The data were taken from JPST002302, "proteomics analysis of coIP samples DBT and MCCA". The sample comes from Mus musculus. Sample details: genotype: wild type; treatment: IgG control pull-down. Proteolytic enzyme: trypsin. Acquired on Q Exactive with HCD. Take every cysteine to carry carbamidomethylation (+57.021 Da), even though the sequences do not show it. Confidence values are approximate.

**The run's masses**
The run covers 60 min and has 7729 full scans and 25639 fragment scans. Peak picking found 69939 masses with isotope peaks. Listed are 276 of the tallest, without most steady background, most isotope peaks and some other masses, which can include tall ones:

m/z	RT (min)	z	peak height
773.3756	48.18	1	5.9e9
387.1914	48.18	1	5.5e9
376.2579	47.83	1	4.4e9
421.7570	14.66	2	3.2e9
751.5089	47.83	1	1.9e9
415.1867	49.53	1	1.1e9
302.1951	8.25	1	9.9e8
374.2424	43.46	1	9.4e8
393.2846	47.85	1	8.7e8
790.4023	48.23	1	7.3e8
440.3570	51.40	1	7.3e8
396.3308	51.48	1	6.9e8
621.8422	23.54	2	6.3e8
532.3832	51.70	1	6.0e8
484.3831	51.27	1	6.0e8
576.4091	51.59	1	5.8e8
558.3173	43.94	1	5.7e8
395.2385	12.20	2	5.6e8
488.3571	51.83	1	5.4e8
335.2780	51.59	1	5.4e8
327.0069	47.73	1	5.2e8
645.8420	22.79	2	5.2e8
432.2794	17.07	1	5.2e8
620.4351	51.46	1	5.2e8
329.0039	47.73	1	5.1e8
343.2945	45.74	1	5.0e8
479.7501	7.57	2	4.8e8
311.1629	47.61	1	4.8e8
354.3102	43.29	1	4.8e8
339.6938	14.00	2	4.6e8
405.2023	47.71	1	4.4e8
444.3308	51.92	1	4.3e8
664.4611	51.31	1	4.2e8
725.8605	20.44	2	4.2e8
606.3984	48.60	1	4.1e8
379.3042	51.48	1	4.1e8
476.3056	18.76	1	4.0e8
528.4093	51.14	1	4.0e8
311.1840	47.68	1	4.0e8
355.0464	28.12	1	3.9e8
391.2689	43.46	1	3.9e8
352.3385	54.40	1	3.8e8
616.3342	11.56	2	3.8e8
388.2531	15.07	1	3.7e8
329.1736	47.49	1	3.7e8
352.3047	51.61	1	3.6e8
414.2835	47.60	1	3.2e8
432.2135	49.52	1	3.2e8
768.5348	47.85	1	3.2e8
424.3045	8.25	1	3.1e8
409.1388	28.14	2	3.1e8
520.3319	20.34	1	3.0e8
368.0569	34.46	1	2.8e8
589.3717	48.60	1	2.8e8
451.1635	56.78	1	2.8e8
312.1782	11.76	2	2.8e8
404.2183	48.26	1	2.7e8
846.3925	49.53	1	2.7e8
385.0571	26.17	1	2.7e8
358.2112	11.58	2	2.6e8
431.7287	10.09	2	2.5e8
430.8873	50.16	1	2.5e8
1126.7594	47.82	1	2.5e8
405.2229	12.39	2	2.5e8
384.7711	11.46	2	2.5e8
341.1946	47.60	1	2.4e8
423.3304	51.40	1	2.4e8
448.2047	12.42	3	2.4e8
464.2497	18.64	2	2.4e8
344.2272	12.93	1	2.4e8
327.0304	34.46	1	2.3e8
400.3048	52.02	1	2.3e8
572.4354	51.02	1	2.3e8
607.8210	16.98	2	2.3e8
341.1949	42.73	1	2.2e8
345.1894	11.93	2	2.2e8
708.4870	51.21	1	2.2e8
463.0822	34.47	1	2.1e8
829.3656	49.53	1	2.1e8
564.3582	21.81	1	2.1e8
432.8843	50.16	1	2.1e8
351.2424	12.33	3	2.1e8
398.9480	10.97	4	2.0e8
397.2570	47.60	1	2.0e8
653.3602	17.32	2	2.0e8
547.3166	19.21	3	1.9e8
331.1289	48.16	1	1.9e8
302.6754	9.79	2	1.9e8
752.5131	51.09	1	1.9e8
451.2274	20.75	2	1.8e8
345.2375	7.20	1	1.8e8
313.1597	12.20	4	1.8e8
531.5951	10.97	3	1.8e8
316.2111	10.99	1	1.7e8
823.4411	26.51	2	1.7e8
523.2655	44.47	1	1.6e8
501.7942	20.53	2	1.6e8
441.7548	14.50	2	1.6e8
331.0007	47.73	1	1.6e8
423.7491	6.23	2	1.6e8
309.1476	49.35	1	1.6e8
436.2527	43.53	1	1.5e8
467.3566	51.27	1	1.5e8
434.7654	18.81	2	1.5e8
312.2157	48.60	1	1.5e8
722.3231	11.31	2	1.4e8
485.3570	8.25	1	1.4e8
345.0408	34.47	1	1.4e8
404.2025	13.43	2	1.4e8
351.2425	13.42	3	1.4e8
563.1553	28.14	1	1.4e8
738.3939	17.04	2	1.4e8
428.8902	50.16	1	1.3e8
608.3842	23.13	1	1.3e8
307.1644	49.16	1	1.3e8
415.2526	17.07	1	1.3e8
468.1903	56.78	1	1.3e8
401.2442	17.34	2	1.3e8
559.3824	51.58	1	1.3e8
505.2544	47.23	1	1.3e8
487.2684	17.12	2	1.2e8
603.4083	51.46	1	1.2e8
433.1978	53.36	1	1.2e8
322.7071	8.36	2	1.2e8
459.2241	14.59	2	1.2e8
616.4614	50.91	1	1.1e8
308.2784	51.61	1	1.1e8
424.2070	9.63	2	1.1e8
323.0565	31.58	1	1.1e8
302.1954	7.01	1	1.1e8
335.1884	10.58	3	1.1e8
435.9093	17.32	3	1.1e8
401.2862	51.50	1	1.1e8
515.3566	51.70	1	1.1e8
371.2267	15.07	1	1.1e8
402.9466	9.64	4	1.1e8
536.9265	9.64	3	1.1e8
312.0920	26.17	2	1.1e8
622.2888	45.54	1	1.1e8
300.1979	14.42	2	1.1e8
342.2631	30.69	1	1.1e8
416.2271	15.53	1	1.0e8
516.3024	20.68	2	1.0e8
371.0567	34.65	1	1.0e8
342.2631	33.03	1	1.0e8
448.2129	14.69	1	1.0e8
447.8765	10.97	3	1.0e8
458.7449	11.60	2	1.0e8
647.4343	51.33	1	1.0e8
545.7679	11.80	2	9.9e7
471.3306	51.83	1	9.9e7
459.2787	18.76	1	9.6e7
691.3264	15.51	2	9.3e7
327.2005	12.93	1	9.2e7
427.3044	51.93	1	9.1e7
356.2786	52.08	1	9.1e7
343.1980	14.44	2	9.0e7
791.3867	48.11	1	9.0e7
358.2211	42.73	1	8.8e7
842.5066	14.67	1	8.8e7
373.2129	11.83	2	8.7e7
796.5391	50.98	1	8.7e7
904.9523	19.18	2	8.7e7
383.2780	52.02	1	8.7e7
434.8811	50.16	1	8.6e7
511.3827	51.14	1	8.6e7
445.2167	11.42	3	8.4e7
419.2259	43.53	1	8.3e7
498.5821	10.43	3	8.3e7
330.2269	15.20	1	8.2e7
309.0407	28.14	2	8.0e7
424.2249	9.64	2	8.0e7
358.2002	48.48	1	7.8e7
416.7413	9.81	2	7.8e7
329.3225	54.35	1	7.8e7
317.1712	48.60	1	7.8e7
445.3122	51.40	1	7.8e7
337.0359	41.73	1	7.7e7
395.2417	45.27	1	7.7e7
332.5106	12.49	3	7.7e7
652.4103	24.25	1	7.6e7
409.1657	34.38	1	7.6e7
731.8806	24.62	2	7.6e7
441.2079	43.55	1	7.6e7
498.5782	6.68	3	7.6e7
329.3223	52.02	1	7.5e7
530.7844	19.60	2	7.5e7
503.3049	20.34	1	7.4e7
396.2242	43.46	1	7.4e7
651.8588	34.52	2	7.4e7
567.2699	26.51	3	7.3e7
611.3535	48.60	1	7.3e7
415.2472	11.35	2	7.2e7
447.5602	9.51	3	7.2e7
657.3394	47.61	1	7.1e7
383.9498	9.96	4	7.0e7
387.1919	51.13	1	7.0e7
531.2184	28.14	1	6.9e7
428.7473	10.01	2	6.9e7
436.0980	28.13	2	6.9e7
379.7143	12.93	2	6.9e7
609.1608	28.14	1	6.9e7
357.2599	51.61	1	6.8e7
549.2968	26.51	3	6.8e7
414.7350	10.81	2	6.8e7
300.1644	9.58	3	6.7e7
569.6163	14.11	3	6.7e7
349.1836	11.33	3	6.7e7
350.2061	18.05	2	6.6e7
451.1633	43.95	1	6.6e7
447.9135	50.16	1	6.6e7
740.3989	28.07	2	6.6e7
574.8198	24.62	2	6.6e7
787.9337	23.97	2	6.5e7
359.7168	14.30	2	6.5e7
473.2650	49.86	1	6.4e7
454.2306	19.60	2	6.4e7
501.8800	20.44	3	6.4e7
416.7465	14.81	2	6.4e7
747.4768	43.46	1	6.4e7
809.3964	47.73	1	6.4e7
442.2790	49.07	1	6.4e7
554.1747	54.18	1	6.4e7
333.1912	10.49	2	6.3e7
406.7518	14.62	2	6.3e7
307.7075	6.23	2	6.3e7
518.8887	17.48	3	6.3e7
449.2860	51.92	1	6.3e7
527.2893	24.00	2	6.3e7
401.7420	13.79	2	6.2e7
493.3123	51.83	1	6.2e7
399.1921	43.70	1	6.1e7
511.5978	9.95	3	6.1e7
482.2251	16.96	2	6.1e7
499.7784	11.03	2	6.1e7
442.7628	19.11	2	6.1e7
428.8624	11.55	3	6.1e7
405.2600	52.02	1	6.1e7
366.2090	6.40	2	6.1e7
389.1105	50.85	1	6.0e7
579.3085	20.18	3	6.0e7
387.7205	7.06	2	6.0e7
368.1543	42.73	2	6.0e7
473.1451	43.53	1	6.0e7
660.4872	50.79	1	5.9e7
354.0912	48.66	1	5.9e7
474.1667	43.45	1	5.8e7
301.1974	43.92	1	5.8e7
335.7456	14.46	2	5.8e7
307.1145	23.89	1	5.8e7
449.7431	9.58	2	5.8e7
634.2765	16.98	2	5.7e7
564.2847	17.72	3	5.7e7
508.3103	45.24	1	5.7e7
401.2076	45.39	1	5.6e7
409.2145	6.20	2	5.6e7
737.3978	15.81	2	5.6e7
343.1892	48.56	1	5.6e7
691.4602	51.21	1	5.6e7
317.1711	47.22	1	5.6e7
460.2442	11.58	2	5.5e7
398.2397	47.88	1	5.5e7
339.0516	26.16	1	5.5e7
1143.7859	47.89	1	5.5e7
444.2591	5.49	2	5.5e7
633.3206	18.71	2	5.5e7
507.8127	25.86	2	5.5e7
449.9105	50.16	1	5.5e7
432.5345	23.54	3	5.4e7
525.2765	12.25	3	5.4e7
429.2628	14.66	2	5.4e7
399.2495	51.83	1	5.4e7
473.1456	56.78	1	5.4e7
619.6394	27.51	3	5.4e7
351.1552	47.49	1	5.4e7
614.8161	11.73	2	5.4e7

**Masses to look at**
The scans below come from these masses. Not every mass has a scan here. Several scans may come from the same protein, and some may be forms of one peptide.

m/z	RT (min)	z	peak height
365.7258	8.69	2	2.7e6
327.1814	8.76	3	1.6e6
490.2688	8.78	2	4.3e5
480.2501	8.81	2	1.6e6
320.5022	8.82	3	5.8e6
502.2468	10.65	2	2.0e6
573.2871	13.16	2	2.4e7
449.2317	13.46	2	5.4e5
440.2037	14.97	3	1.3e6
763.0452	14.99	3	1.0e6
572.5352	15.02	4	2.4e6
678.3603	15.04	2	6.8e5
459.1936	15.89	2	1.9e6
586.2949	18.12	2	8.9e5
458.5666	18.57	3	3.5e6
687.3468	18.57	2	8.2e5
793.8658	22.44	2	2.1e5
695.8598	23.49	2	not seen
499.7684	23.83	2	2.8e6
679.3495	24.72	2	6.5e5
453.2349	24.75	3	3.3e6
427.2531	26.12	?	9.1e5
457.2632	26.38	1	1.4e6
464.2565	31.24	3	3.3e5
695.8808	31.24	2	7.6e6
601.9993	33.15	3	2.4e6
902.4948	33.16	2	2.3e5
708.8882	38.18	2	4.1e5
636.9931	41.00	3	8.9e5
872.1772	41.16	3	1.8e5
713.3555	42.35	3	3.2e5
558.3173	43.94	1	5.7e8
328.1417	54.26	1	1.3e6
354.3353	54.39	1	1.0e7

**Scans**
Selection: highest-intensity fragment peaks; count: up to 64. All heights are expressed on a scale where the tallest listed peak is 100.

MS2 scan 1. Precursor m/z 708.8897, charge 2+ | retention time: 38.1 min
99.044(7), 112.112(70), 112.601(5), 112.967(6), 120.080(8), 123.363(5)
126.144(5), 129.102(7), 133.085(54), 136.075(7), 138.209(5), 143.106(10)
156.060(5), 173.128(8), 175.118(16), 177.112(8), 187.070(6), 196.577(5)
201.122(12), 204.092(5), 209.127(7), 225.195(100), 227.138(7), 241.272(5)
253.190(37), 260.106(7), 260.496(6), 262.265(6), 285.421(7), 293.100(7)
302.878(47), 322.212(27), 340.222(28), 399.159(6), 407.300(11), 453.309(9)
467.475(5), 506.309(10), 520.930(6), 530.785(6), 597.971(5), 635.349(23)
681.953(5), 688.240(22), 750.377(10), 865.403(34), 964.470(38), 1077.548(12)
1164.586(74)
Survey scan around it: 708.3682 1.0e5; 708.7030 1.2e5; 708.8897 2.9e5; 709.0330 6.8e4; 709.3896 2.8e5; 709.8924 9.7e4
Identified fragments:
y1	175.118
y4	506.309
y5	635.349
y6	750.377
y7	865.403
y8	964.470
y9	1077.548
y10	1164.586
b2	253.190
b3	340.222
b4	453.309
b3-H2O	322.212
a1	112.112
a2	225.195
int. LS-CO	173.128
int. LS	201.122
F immonium	120.080
Rank 1: [Delta:H(2)C(2)]-LLSLVDDEAFIR, probability 70%; other, probability 30%

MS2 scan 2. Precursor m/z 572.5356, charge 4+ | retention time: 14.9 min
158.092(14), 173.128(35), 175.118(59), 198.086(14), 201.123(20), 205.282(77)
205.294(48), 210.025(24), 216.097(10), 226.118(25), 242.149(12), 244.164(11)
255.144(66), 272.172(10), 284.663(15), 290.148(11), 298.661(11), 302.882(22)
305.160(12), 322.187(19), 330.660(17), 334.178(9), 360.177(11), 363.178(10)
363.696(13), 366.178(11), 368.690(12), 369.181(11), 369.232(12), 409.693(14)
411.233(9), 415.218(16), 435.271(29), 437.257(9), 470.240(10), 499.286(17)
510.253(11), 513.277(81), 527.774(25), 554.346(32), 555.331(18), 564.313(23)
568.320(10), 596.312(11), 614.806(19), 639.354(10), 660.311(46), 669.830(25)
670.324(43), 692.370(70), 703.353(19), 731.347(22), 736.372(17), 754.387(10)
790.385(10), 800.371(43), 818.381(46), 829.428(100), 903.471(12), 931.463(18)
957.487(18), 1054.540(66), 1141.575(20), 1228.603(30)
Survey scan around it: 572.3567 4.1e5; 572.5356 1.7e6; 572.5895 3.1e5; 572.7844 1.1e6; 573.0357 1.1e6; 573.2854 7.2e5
Identified fragments:
y1	175.118
y2	322.187
y3	435.271
y4	564.313
y5	692.370
y6	829.428
y6^2	415.218
y7	957.487
y8	1054.540
y8^2	527.774
y9	1141.575
y10	1228.603
y10^2	614.806
b4	513.277
b5	660.311
b5^2	330.660
b6	731.347
b6^2	366.178
b7	818.381
b7^2	409.693
b8	931.463
y1-NH3	158.092
y2-NH3	305.160
y7-H2O^2	470.240
y11-H2O^2	669.830
y11-NH3^2	670.324
b5-CH4SO	596.312
b7-CH4SO	754.387
b7-H2O	800.371
a6	703.353
a7	790.385
a8	903.471
int. SL-CO	173.128
int. QS-H2O	198.086
int. SL	201.123
int. QS	216.097
int. PQ	226.118
int. LQ	242.149
int. PQH	363.178
Rank 1: IRENM[Oxidation]ASLQSSPQHQELFR, probability 99%

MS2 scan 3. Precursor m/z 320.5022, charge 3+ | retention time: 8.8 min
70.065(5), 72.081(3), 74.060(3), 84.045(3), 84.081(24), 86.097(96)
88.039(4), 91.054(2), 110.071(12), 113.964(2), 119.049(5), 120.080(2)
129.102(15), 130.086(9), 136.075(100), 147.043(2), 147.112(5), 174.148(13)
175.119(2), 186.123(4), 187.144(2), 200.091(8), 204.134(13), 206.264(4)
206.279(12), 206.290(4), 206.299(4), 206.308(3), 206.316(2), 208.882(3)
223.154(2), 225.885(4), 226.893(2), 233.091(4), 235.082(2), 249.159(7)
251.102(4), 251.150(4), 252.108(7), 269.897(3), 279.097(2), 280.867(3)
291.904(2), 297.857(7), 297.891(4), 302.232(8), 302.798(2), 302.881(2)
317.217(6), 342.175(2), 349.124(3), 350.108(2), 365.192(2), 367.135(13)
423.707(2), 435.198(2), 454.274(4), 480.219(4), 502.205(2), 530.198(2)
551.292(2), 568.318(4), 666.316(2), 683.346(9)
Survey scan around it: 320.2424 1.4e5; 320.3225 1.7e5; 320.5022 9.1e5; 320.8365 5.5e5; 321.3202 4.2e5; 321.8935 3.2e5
Identified fragments:
y1	147.112
y1^2	74.060
y2	204.134
y3	317.217
y4	454.274
y5	568.318
y6	683.346
y6^2	342.175
y7^2	423.707
y1-H2O	129.102
y1-NH3	130.086
y2-H2O	186.123
y5-NH3	551.292
y6-NH3	666.316
a2	249.159
int. HL-CO	223.154
int. YD-CO	251.102
int. HL	251.150
int. NH	252.108
int. YD	279.097
int. NHL	365.192
int. DNH	367.135
int. DNHL	480.219
int. YDNH	530.198
K-NH3 immonium	84.081
L/I immonium	86.097
D immonium	88.039
H immonium	110.071
Y immonium	136.075
Rank 1: LYDNHLGK, probability 99%

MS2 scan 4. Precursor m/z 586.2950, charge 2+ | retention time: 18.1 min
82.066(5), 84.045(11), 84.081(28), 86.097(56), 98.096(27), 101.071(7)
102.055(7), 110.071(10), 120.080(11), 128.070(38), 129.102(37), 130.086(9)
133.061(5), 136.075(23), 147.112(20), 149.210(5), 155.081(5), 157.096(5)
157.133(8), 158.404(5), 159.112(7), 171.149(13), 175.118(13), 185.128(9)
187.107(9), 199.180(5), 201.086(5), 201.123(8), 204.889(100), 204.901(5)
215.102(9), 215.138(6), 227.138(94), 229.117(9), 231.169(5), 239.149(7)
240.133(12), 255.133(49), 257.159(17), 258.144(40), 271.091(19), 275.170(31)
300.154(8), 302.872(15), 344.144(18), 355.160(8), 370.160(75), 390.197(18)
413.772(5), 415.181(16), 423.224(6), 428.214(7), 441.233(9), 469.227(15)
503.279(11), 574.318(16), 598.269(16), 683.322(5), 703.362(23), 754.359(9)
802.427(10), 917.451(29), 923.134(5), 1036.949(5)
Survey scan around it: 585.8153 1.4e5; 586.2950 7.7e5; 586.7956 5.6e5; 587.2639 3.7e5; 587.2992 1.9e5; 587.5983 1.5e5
Identified fragments:
y1	147.112
y2	275.170
y3	390.197
y4	503.279
y5	574.318
y6	703.362
y7	802.427
y8	917.451
b2	255.133
b3	370.160
b4	469.227
b5	598.269
y1-H2O	129.102
y1-NH3	130.086
y2-H2O	257.159
y2-NH3	258.144
a1	98.096
a2	227.138
a4	441.233
int. AL-CO	157.133
int. AL	185.128
int. DV-CO	187.107
int. EA	201.086
int. VE-CO	201.123
int. DV	215.102
int. VE	229.117
int. VEA	300.154
int. EDV	344.144
int. DVEA	415.181
int. ALDQ	428.214
E-H2O immonium	84.045
K-NH3 immonium	84.081
L/I immonium	86.097
Q immonium	101.071
E immonium	102.055
Rank 1: [Delta:H(2)C(2)]-VEDVEALDQK, probability 90%

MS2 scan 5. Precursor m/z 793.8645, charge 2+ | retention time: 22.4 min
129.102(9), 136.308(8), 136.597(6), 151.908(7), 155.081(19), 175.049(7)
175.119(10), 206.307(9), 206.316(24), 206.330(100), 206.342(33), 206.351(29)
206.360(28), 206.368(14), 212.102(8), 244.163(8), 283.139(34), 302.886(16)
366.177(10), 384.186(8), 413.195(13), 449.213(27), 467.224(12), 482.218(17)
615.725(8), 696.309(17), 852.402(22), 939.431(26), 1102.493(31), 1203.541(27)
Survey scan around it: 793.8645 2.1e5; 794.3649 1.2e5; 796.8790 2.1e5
Identified fragments:
y1	175.119
y3	482.218
y5	696.309
y7	852.402
y8	939.431
y9	1102.493
y10	1203.541
b2	155.081
b3	283.139
b4	384.186
b4-H2O	366.177
b5-H2O	467.224
Rank 1: [Delta:H(2)C(2)]-AGQTTYSGVVDCFR, probability 85%; other, probability 15%

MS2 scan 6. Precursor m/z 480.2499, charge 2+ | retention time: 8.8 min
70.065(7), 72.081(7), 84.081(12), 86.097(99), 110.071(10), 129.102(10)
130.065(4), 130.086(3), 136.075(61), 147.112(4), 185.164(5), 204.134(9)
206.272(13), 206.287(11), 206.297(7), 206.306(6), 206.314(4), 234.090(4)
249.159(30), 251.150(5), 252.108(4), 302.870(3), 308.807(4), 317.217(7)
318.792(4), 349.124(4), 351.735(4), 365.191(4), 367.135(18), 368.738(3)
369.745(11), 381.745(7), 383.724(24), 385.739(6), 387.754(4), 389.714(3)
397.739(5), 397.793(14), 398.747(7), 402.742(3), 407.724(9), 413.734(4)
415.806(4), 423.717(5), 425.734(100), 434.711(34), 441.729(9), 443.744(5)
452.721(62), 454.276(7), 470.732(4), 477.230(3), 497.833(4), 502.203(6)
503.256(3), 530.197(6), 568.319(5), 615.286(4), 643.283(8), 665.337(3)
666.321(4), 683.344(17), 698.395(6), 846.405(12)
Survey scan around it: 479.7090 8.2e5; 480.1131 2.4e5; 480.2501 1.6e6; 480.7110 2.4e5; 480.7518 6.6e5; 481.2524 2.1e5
Same neutral mass as scan 3, at another charge and at about the same time. Recurring here: that scan's y1, y2, y3, y4, y5 and y6.
Identified fragments:
y1	147.112
y2	204.134
y3	317.217
y4	454.276
y5	568.319
y6	683.344
y7	846.405
b5	643.283
y1-H2O	129.102
y1-NH3	130.086
y6-H2O	665.337
y6-NH3	666.321
a2	249.159
a5	615.286
int. NHL	365.191
int. DNH	367.135
int. YDNH	530.197
K-NH3 immonium	84.081
L/I immonium	86.097
H immonium	110.071
Y immonium	136.075
Rank 1: LYDNHLGK, probability 99%

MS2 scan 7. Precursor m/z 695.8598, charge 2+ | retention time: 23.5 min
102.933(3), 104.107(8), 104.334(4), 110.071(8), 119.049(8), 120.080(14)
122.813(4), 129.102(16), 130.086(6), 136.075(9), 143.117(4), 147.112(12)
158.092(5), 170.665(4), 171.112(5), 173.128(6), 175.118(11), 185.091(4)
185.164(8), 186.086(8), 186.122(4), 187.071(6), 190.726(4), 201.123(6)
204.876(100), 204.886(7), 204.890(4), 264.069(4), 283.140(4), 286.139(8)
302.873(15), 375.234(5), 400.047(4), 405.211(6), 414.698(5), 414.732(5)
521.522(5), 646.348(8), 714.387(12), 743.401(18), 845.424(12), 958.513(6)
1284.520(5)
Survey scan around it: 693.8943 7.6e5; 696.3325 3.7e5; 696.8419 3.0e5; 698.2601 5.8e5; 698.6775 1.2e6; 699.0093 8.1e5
Identified fragments:
y1	175.118
y7	714.387
y8	845.424
y9	958.513
b2	171.112
b3	286.139
y1-NH3	158.092
y8-NH3^2	414.698
a2	143.117
F immonium	120.080
Rank 1: VADFIMQGTVPGR, probability 99%

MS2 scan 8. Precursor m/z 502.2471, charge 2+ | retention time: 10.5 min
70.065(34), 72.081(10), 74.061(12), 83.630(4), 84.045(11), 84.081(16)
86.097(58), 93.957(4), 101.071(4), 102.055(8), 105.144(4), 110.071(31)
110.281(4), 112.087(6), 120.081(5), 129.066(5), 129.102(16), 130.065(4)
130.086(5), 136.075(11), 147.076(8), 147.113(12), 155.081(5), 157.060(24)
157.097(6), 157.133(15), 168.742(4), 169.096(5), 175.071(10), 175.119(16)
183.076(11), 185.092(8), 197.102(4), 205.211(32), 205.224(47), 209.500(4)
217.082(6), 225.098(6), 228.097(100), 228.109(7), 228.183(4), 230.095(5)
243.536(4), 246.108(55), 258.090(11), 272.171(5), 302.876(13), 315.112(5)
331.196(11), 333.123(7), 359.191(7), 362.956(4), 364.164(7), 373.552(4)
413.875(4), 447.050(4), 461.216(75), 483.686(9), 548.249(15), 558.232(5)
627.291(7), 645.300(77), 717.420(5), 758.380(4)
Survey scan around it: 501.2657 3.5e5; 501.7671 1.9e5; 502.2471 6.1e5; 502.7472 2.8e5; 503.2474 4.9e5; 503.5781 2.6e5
Identified fragments:
y1	147.113
y3	364.164
y4	461.216
y5	548.249
y6	645.300
y7	758.380
b2	175.071
b3	246.108
b4	359.191
y1-H2O	129.102
y1-NH3	130.086
y6-H2O	627.291
b2-H2O	157.060
b3-H2O	228.097
a2	147.076
a4	331.196
int. PS-CO	157.097
int. PS	185.092
int. PC-CO	230.095
int. PC	258.090
int. PCG	315.112
P immonium	70.065
K-NH3 immonium	84.081
L/I immonium	86.097
Rank 1: SSAIPSPCGK, probability 99%

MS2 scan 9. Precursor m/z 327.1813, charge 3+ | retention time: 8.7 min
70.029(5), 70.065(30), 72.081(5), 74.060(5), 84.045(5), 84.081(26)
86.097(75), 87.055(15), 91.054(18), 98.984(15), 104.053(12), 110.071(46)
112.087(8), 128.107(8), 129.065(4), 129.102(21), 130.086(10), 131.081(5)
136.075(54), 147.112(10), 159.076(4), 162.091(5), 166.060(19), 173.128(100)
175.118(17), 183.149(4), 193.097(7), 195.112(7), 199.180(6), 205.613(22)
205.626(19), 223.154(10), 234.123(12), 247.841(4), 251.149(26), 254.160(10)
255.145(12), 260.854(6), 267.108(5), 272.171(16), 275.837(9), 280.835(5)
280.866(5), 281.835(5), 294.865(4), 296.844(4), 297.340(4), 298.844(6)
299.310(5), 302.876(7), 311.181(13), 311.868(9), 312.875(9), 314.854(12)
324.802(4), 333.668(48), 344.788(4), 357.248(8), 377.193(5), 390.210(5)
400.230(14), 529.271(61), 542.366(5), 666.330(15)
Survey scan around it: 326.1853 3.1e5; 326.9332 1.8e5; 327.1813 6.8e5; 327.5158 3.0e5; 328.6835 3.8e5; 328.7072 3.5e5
Identified fragments:
y1	175.118
y2	272.171
y3	400.230
y4	529.271
y5	666.330
y5^2	333.668
y6^2	390.210
y2-H2O	254.160
y2-NH3	255.145
a2	173.128
int. LH-CO	223.154
int. LH	251.149
int. HE	267.108
P immonium	70.065
E-H2O immonium	84.045
L/I immonium	86.097
H immonium	110.071
R-NH3 immonium	112.087
Rank 1: SLLHEQPR, probability 99%

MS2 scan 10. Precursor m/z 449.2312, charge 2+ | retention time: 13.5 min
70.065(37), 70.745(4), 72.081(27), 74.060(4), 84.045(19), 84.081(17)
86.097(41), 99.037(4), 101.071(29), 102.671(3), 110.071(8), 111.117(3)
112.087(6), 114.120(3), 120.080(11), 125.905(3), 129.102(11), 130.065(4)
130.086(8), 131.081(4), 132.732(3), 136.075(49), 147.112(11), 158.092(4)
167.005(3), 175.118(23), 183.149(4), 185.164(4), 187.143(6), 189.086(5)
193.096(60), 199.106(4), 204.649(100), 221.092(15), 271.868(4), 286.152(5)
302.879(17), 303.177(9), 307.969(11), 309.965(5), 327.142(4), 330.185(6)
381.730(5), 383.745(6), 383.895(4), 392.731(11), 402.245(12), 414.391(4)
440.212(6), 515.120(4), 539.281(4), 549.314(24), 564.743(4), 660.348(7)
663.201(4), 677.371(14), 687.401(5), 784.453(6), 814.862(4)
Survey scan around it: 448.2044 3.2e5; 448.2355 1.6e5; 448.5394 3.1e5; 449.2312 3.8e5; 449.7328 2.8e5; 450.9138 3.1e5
Identified fragments:
y1	175.118
y2	303.177
y3	402.245
y4	549.314
y5	677.371
b2	221.092
y1-NH3	158.092
y2-NH3	286.152
y5-NH3	660.348
a2	193.096
V immonium	72.081
Q-NH3 immonium	84.045
Q immonium	101.071
R-NH3 immonium	112.087
F immonium	120.080
Y immonium	136.075
Rank 1: GYQFVQR, probability 99%

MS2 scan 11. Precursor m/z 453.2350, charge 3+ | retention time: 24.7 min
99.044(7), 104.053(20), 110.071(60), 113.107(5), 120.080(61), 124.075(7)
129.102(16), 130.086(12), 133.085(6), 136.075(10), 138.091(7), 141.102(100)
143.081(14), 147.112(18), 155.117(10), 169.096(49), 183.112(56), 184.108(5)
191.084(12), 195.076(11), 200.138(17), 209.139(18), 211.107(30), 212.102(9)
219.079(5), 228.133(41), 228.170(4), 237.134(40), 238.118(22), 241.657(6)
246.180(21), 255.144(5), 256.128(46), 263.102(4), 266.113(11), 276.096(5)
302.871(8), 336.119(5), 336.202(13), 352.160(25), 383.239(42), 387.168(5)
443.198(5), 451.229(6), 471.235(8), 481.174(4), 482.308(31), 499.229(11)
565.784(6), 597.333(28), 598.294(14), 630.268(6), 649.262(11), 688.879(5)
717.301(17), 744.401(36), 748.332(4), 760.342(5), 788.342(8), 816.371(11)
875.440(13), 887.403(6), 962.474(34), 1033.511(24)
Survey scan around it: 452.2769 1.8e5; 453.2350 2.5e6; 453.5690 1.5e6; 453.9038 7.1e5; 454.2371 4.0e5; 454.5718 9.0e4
Identified fragments:
y1	147.112
y2	246.180
y3	383.239
y4	482.308
y4^2	241.657
y5	597.333
y6	744.401
y7	875.440
y8	962.474
y9	1033.511
y10^2	565.784
b2	228.133
y1-H2O	129.102
y1-NH3	130.086
y2-H2O	228.170
b2-NH3	211.107
a2	200.138
int. PA-CO	141.102
int. PA	169.096
int. NP-CO	184.108
int. SM-CO	191.084
int. VH-CO	209.139
int. NP	212.102
int. SM	219.079
int. VH	237.134
int. PAS-H2O	238.118
int. PAS	256.128
int. FD	263.102
int. VHV	336.202
int. DVH	352.160
int. PASM	387.168
int. DVHV	451.229
int. SMFD	481.174
int. FDVH	499.229
int. PASMFD	649.262
M immonium	104.053
H immonium	110.071
F immonium	120.080
Rank 1: INPASMFDVHVK, probability 99%

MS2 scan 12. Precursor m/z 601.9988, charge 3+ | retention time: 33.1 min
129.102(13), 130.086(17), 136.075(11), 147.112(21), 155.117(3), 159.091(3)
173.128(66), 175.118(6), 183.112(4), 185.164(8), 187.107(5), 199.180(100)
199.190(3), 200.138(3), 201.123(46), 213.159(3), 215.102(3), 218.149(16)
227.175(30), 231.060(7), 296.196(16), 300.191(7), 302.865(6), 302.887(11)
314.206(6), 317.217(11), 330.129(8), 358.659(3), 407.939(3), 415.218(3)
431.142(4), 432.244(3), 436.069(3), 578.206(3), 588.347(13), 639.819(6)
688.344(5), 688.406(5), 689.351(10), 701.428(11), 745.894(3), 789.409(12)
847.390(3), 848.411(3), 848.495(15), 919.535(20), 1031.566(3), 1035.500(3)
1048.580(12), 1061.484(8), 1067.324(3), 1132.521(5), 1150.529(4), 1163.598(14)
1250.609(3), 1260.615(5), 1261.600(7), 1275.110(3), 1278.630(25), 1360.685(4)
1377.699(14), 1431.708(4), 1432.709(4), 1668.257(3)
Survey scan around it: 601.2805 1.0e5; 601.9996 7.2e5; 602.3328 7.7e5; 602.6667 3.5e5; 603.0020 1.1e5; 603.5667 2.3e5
Identified fragments:
y1	147.112
y2	218.149
y3	317.217
y4	432.244
y5	588.347
y6	701.428
y7	848.495
y8	919.535
y9	1048.580
y10	1163.598
y11	1278.630
y11^2	639.819
y12	1377.699
y12^2	689.351
y13^2	745.894
y14^2	789.409
b2	227.175
b3	314.206
y1-H2O	129.102
y1-NH3	130.086
y2-H2O	200.138
y2-NH3	201.123
y3-NH3	300.191
y4-NH3	415.218
y11-H2O	1260.615
y11-NH3	1261.600
b3-H2O	296.196
a2	199.180
int. LV-CO	185.164
int. VD-CO	187.107
int. LV	213.159
int. VD	215.102
int. DD	231.060
int. VDD	330.129
int. DDEA	431.142
Rank 1: LLSLVDDEAFIRDVAK, probability 99%

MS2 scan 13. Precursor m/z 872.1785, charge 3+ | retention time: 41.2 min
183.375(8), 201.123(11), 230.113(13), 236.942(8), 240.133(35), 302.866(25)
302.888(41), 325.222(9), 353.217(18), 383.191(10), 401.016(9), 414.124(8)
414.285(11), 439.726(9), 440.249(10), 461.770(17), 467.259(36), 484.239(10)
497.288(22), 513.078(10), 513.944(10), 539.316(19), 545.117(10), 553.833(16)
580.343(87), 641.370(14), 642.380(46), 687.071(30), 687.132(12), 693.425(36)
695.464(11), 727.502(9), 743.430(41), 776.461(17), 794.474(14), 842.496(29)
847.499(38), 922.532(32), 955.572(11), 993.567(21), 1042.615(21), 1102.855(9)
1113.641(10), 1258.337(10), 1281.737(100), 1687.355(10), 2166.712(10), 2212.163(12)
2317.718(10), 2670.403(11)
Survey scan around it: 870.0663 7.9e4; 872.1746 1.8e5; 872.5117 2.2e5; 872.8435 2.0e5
Identified fragments:
y6	642.380
y7	743.430
y8	842.496
y9	955.572
y10	1042.615
y11	1113.641
y13	1281.737
y13^2	641.370
b3	240.133
b4	353.217
b5	467.259
b6	580.343
b7	693.425
b8	794.474
b10	922.532
b11	993.567
b8-H2O	776.461
b9-H2O	847.499
a4	325.222
int. SL	201.123
int. TAG	230.113
int. PADV	383.191
int. PAASL	440.249
int. PAASLV	539.316
Rank 1: [Delta:H(2)C(2)]-VGGINLLTAGALAGVPAASLVTPADVIK, probability 90%

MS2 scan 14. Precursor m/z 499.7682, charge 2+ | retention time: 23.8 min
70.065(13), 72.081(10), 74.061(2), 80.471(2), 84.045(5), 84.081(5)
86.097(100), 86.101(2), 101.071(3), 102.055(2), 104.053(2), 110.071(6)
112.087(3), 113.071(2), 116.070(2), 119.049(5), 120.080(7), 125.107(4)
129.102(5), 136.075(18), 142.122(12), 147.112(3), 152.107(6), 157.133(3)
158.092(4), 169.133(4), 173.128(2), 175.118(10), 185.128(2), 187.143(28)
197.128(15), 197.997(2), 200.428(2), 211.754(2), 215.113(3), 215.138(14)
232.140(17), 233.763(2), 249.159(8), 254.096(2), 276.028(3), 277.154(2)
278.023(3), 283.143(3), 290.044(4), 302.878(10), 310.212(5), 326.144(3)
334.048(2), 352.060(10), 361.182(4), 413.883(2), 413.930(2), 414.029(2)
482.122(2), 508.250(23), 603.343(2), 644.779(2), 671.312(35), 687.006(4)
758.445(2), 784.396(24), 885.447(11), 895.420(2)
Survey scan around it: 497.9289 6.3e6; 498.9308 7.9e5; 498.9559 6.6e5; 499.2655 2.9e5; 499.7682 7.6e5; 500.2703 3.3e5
Identified fragments:
y1	175.118
y2	232.140
y3	361.182
y4	508.250
y5	671.312
y6	784.396
y7	885.447
b2	215.138
y1-NH3	158.092
y2-NH3	215.113
b2-H2O	197.128
b3-H2O	310.212
a2	187.143
int. LY-CO	249.159
int. LY	277.154
T immonium	74.061
E-H2O immonium	84.045
L/I immonium	86.097
E immonium	102.055
R-NH3 immonium	112.087
F immonium	120.080
Y immonium	136.075
Rank 1: LTLYFEGR, probability 99%

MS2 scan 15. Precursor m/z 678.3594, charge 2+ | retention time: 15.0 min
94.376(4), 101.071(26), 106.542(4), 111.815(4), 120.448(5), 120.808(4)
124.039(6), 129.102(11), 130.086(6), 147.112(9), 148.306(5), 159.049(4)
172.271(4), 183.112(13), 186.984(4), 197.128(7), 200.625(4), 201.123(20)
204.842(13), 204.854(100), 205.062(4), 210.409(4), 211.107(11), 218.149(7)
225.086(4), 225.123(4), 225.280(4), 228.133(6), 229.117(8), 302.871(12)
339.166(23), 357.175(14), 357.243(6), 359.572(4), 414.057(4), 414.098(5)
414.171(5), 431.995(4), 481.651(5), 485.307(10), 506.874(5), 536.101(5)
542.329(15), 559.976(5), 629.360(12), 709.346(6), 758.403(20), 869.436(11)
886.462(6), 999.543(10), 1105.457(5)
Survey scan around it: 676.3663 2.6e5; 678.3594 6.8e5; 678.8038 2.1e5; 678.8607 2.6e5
Identified fragments:
y1	147.112
y4	485.307
y5	542.329
y6	629.360
y8	886.462
y9	999.543
b2	229.117
b3	357.175
y1-H2O	129.102
y1-NH3	130.086
y8-NH3	869.436
b2-H2O	211.107
b3-H2O	339.166
b6-H2O	709.346
a2	201.123
Q immonium	101.071
Rank 1: EVQLEQSGPQLK, probability 90%; EVQLQESGPQLK, probability 10%
These differ by one swap of neighbours.

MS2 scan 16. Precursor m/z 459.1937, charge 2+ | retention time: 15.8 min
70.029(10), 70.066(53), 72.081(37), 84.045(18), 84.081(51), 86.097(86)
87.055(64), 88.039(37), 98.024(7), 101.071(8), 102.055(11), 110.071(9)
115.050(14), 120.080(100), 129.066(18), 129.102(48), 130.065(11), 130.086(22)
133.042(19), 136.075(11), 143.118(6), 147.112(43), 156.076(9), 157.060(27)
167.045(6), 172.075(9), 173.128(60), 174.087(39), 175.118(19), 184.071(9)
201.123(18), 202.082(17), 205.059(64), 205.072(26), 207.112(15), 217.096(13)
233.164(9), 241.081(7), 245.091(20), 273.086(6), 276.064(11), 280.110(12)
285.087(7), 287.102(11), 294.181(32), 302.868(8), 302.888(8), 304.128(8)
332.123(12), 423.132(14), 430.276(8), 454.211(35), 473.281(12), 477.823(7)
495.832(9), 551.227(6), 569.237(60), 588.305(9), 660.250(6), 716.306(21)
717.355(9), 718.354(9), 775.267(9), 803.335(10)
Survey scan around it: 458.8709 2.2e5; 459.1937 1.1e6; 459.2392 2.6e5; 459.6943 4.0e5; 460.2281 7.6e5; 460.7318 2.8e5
Identified fragments:
y1	147.112
y2	294.181
y3	454.211
y4	569.237
y5	716.306
y6	803.335
b2	202.082
y1-H2O	129.102
y1-NH3	130.086
y4-H2O	551.227
b2-H2O	184.071
b3-NH3	332.123
a1	87.055
a2	174.087
int. FDC	423.132
K-NH3 immonium	84.081
D immonium	88.039
F immonium	120.080
C(cam) immonium	133.042
Rank 1: NSFDCFK, probability 99%

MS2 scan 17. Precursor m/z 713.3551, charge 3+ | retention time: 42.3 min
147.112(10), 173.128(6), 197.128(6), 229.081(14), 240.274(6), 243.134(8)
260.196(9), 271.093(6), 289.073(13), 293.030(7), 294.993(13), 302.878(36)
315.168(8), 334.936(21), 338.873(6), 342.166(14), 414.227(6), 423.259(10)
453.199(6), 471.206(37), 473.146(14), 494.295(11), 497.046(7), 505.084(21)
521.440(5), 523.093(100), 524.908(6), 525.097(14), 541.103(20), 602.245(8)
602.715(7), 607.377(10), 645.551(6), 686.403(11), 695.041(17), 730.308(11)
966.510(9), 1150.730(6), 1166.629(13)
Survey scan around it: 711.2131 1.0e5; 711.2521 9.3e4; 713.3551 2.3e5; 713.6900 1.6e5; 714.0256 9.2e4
Identified fragments:
y1	147.112
y2	260.196
y3	423.259
y4	494.295
y5	607.377
y8	966.510
y10	1166.629
b2	229.081
b3	342.166
b4	471.206
b5	602.245
b6	730.308
b4-H2O	453.199
Rank 1: [Acetyl]-ADLEMQIESLTEELAYLK, probability 90%

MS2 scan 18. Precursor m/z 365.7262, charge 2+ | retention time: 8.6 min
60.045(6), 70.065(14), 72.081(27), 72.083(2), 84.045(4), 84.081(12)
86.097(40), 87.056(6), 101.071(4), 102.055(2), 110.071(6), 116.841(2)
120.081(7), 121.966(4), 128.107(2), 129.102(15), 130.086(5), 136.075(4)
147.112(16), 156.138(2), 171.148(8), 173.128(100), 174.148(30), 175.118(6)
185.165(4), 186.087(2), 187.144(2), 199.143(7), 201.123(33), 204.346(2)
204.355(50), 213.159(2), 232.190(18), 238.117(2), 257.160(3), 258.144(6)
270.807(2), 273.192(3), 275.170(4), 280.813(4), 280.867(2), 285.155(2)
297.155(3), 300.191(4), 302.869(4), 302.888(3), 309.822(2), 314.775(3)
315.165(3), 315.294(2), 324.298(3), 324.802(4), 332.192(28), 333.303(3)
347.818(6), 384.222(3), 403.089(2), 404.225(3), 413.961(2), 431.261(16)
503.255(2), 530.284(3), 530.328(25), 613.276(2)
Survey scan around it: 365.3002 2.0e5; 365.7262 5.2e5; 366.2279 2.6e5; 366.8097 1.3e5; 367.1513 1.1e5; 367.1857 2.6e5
Identified fragments:
y1	147.112
y2	275.170
y3	332.192
y4	431.261
y5	530.328
b2	201.123
b3	300.191
y1-H2O	129.102
y1-NH3	130.086
y2-H2O	257.160
y2-NH3	258.144
y3-NH3	315.165
a1	60.045
a2	173.128
int. VV-CO	171.148
int. LV-CO	185.165
int. GQ	186.087
int. VV	199.143
int. LV	213.159
int. VGQ	285.155
int. VVGQ	384.222
V immonium	72.081
Q-NH3 immonium	84.045
K-NH3 immonium	84.081
L/I immonium	86.097
Q immonium	101.071
Rank 1: SLVVGQK, probability 99%

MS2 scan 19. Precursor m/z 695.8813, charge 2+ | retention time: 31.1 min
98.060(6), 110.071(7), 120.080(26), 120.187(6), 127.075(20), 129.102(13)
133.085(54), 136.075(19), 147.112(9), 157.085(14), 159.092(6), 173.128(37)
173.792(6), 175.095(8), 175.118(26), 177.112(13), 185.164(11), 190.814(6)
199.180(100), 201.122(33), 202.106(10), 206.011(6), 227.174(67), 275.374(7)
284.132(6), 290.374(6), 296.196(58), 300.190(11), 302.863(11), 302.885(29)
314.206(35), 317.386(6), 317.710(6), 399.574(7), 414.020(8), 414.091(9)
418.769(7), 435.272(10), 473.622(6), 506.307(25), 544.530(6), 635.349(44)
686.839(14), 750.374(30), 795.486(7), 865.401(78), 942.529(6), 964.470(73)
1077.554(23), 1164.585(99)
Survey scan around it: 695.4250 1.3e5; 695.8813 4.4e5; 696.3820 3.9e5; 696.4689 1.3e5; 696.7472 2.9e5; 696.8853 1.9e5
Against scan 12, the neutral mass is about 413.23 Da lighter. The peaks in common include scan 12's b2 and b3. Shifted by that mass: that scan's y5 to 175.118 (y1 here), y7 to 435.272 (y3 here), y8 to 506.307 (y4 here), y9 to 635.349 (y5 here), y10 to 750.374 (y6 here).
Identified fragments:
y1	175.118
y3	435.272
y4	506.307
y5	635.349
y6	750.374
y7	865.401
y8	964.470
y9	1077.554
y10	1164.585
b2	227.174
b3	314.206
b3-H2O	296.196
a2	199.180
int. LS-CO	173.128
int. LS	201.122
int. SLV	300.190
F immonium	120.080
Rank 1: LLSLVDDEAFIR, probability 99%

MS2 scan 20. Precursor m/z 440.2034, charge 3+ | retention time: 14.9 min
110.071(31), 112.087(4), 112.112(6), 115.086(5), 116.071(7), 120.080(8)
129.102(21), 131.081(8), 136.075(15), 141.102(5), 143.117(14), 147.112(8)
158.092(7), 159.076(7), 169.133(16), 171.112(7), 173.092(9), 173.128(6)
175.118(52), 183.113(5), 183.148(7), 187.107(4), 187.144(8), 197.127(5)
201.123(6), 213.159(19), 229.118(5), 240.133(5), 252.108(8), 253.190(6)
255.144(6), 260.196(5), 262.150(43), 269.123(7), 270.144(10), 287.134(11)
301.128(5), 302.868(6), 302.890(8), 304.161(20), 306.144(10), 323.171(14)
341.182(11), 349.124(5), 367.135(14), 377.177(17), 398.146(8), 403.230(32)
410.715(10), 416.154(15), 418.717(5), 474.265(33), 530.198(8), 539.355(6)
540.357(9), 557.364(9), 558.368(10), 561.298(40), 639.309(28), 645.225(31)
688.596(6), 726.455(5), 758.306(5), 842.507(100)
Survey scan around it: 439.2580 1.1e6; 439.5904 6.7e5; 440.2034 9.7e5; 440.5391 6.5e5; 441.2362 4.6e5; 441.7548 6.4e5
Identified fragments:
y1	175.118
y2	304.161
y3	403.230
y4	474.265
y5	561.298
b3	416.154
b4	530.198
b5	645.225
b6	758.306
y1-NH3	158.092
y2-NH3	287.134
b3-H2O	398.146
int. HND	367.135
H immonium	110.071
R-NH3 immonium	112.087
Y immonium	136.075
Rank 1: DYHNDLSAVER, probability 99%

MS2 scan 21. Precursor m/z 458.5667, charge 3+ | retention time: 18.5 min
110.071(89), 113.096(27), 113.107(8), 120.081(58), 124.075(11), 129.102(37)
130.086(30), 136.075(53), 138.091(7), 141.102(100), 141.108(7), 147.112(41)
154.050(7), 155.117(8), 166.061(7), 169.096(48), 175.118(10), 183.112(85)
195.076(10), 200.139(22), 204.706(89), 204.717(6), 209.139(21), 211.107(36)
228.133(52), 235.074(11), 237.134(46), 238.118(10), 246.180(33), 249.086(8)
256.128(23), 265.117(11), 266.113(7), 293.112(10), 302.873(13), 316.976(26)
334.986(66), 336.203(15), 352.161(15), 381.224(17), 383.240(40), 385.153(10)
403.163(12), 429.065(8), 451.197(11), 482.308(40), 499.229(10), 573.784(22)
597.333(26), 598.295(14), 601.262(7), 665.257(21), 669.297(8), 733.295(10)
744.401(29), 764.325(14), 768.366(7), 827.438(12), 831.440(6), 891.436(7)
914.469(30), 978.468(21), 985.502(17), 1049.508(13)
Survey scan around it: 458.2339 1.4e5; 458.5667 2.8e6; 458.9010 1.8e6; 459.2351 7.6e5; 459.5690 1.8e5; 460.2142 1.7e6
Against scan 11, the neutral mass is about 16.00 Da heavier. Shared peaks include that scan's b2, y1, y2, y3, y4, y5 and y6. Moved by the same mass, divided by the ion's charge: scan 11's y7 to 891.436, y8 to 978.468, y9 to 1049.508, y10^2 to 573.784.
Identified fragments:
y1	147.112
y2	246.180
y3	383.240
y4	482.308
y5	597.333
y6	744.401
y7	891.436
y8	978.468
y9	1049.508
y10^2	573.784
b2	228.133
y1-H2O	129.102
y1-NH3	130.086
y7-CH4SO	827.438
y8-CH4SO	914.469
y9-CH4SO	985.502
b2-NH3	211.107
a2	200.139
int. PAS-H2O	238.118
int. PAS	256.128
int. VHV	336.203
int. DVH	352.161
int. PASM[Oxidation]	403.163
int. FDVH	499.229
int. PASM[Oxidation]FD	665.257
H immonium	110.071
F immonium	120.081
Rank 1: INPASM[Oxidation]FDVHVK, probability 95%

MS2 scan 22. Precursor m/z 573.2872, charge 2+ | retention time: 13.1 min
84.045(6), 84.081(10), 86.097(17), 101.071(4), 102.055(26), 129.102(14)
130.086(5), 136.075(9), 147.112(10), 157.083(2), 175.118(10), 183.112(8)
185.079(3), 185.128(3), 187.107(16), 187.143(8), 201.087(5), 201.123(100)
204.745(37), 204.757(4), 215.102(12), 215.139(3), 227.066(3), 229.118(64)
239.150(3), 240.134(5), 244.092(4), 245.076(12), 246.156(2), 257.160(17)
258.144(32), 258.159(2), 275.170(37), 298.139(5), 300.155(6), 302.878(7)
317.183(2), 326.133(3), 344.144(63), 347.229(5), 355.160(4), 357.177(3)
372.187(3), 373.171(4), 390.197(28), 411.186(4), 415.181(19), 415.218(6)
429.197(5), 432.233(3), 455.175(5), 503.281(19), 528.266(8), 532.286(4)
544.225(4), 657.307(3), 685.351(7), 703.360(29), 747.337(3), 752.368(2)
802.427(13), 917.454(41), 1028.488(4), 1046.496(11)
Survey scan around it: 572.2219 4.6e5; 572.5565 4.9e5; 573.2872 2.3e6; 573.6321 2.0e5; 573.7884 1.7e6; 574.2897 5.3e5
Compared with scan 4, the neutral mass is about 26.02 Da lighter. Shared peaks include that scan's y1, y2, y3, y4, y6, y7 and y8. Moved by the same mass: that scan's b2 to 229.118, b3 to 344.144.
Identified fragments:
y1	147.112
y2	275.170
y3	390.197
y4	503.281
y6	703.360
y7	802.427
y8	917.454
y9	1046.496
b2	229.118
b3	344.144
y1-H2O	129.102
y1-NH3	130.086
y2-H2O	257.160
y2-NH3	258.144
y3-H2O	372.187
y3-NH3	373.171
y6-H2O	685.351
y9-H2O	1028.488
b3-H2O	326.133
a2	201.123
int. AL	185.128
int. DV-CO	187.107
int. EA	201.087
int. DV	215.102
int. ED-H2O	227.066
int. DQ	244.092
int. ED	245.076
int. VEA	300.155
int. LDQ	357.177
int. DVEA	415.181
int. EALD	429.197
E-H2O immonium	84.045
K-NH3 immonium	84.081
L/I immonium	86.097
Q immonium	101.071
E immonium	102.055
Rank 1: VEDVEALDQK, probability 99%

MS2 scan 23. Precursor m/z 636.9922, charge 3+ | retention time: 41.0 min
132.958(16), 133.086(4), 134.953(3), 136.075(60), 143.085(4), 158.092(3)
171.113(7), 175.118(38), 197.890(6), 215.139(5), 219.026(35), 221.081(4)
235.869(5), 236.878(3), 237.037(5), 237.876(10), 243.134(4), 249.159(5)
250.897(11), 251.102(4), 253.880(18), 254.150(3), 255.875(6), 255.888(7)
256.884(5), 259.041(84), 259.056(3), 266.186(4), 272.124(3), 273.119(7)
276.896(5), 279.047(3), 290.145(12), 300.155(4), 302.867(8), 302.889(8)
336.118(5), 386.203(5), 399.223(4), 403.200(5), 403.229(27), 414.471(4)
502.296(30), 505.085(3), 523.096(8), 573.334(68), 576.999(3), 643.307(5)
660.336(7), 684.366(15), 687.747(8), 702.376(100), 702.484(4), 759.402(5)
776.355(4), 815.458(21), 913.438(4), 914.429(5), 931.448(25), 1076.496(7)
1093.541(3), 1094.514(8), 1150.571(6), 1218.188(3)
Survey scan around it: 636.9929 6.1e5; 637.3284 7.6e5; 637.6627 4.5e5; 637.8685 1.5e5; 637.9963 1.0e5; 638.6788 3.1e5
Identified fragments:
y1	175.118
y2	290.145
y3	403.229
y4	502.296
y5	573.334
y6	702.376
y7	815.458
y9	1093.541
y10	1150.571
b3	399.223
b5	660.336
b6	759.402
b8	931.448
b9	1094.514
y1-NH3	158.092
y2-NH3	273.119
y3-NH3	386.203
y6-H2O	684.366
b2-H2O	266.186
b5-NH3	643.307
b8-H2O	913.438
b8-NH3	914.429
b9-H2O	1076.496
int. AV	171.113
int. IE-CO	215.139
int. IE	243.134
int. VGD	272.124
int. EAV	300.155
int. GDY	336.118
Y immonium	136.075
Rank 1: [Acetyl]-LKDFNVGDYIEAVLDR, probability 90%

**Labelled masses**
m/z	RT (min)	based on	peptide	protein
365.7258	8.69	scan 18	SLVVGQK	Tgm2
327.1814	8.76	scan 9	SLLHEQPR	Klhl22
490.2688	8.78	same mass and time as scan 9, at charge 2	SLLHEQPR	Klhl22
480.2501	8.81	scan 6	LYDNHLGK	Myh6 (or a close relative)
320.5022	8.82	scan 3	LYDNHLGK	Myh6 (or a close relative)
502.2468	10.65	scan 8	SSAIPSPCGK	Acadvl
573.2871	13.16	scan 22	VEDVEALDQK	Pygb
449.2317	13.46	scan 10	GYQFVQR	Rhot2
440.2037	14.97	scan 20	DYHNDLSAVER	Klhl22
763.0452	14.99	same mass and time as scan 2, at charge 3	IRENM[Oxidation]ASLQSSPQHQELFR	Acadvl
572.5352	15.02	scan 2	IRENM[Oxidation]ASLQSSPQHQELFR	Acadvl
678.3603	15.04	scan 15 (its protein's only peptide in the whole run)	EVQLEQSGPQLK	IGHV (rests on one peptide)
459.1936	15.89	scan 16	NSFDCFK	Slc25a12 (or a close relative)
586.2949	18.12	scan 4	[Delta:H(2)C(2)]-VEDVEALDQK	Pygb
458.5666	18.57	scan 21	INPASM[Oxidation]FDVHVK	Pygb
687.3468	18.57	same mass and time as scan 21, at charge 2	INPASM[Oxidation]FDVHVK	Pygb
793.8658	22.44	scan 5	[Delta:H(2)C(2)]-AGQTTYSGVVDCFR	Slc25a12
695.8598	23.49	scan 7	VADFIMQGTVPGR	Mylk3
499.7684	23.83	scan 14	LTLYFEGR	Tgm2
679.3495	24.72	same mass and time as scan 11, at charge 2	INPASMFDVHVK	Pygb
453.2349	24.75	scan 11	INPASMFDVHVK	Pygb
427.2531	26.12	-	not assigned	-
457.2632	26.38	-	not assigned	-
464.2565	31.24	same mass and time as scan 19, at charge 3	LLSLVDDEAFIR	Pygb
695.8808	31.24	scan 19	LLSLVDDEAFIR	Pygb
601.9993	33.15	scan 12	LLSLVDDEAFIRDVAK	Pygb
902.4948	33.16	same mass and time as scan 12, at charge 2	LLSLVDDEAFIRDVAK	Pygb
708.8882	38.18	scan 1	[Delta:H(2)C(2)]-LLSLVDDEAFIR (uncertain)	Pygb, if the peptide is right
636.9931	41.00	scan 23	[Acetyl]-LKDFNVGDYIEAVLDR	Pygb
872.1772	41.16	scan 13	[Delta:H(2)C(2)]-VGGINLLTAGALAGVPAASLVTPADVIK	Slc25a12
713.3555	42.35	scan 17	[Acetyl]-ADLEMQIESLTEELAYLK	KRT10 of Homo sapiens (or a close relative), a contaminant
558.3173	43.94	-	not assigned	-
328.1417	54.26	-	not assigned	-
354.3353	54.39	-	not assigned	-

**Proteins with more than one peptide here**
- Scans 2 and 8: 2 peptides of Very long-chain specific acyl-CoA dehydrogenase, mitochondrial (Acadvl, P50544). These scans cover residues 231-240 and 615-633 of its 656 residues.
- Scans 4, 11, 12, 19, 21, 22 and 23: 5 peptides of Glycogen phosphorylase, brain form (Pygb, Q8CI94). These scans cover residues 255-270, 522-537, 558-569 and 716-725 of its 843 residues. Scan 1 may belong here too.
- Scans 5, 13 and 16: 3 peptides of Electrogenic aspartate/glutamate antiporter SLC25A12, mitochondrial (Slc25a12, Q8BH59). These scans cover residues 371-377, 516-543 and 552-565 of its 677 residues. 1 of the peptides could also come from a close relative.
- Scans 9 and 20: 2 peptides of Kelch-like protein 22 (Klhl22, Q99JN2). These scans cover residues 408-418 and 596-603 of its 634 residues.
- Scans 14 and 18: 2 peptides of Protein-glutamine gamma-glutamyltransferase 2 (Tgm2, P21981). These scans cover residues 41-48 and 419-425 of its 686 residues.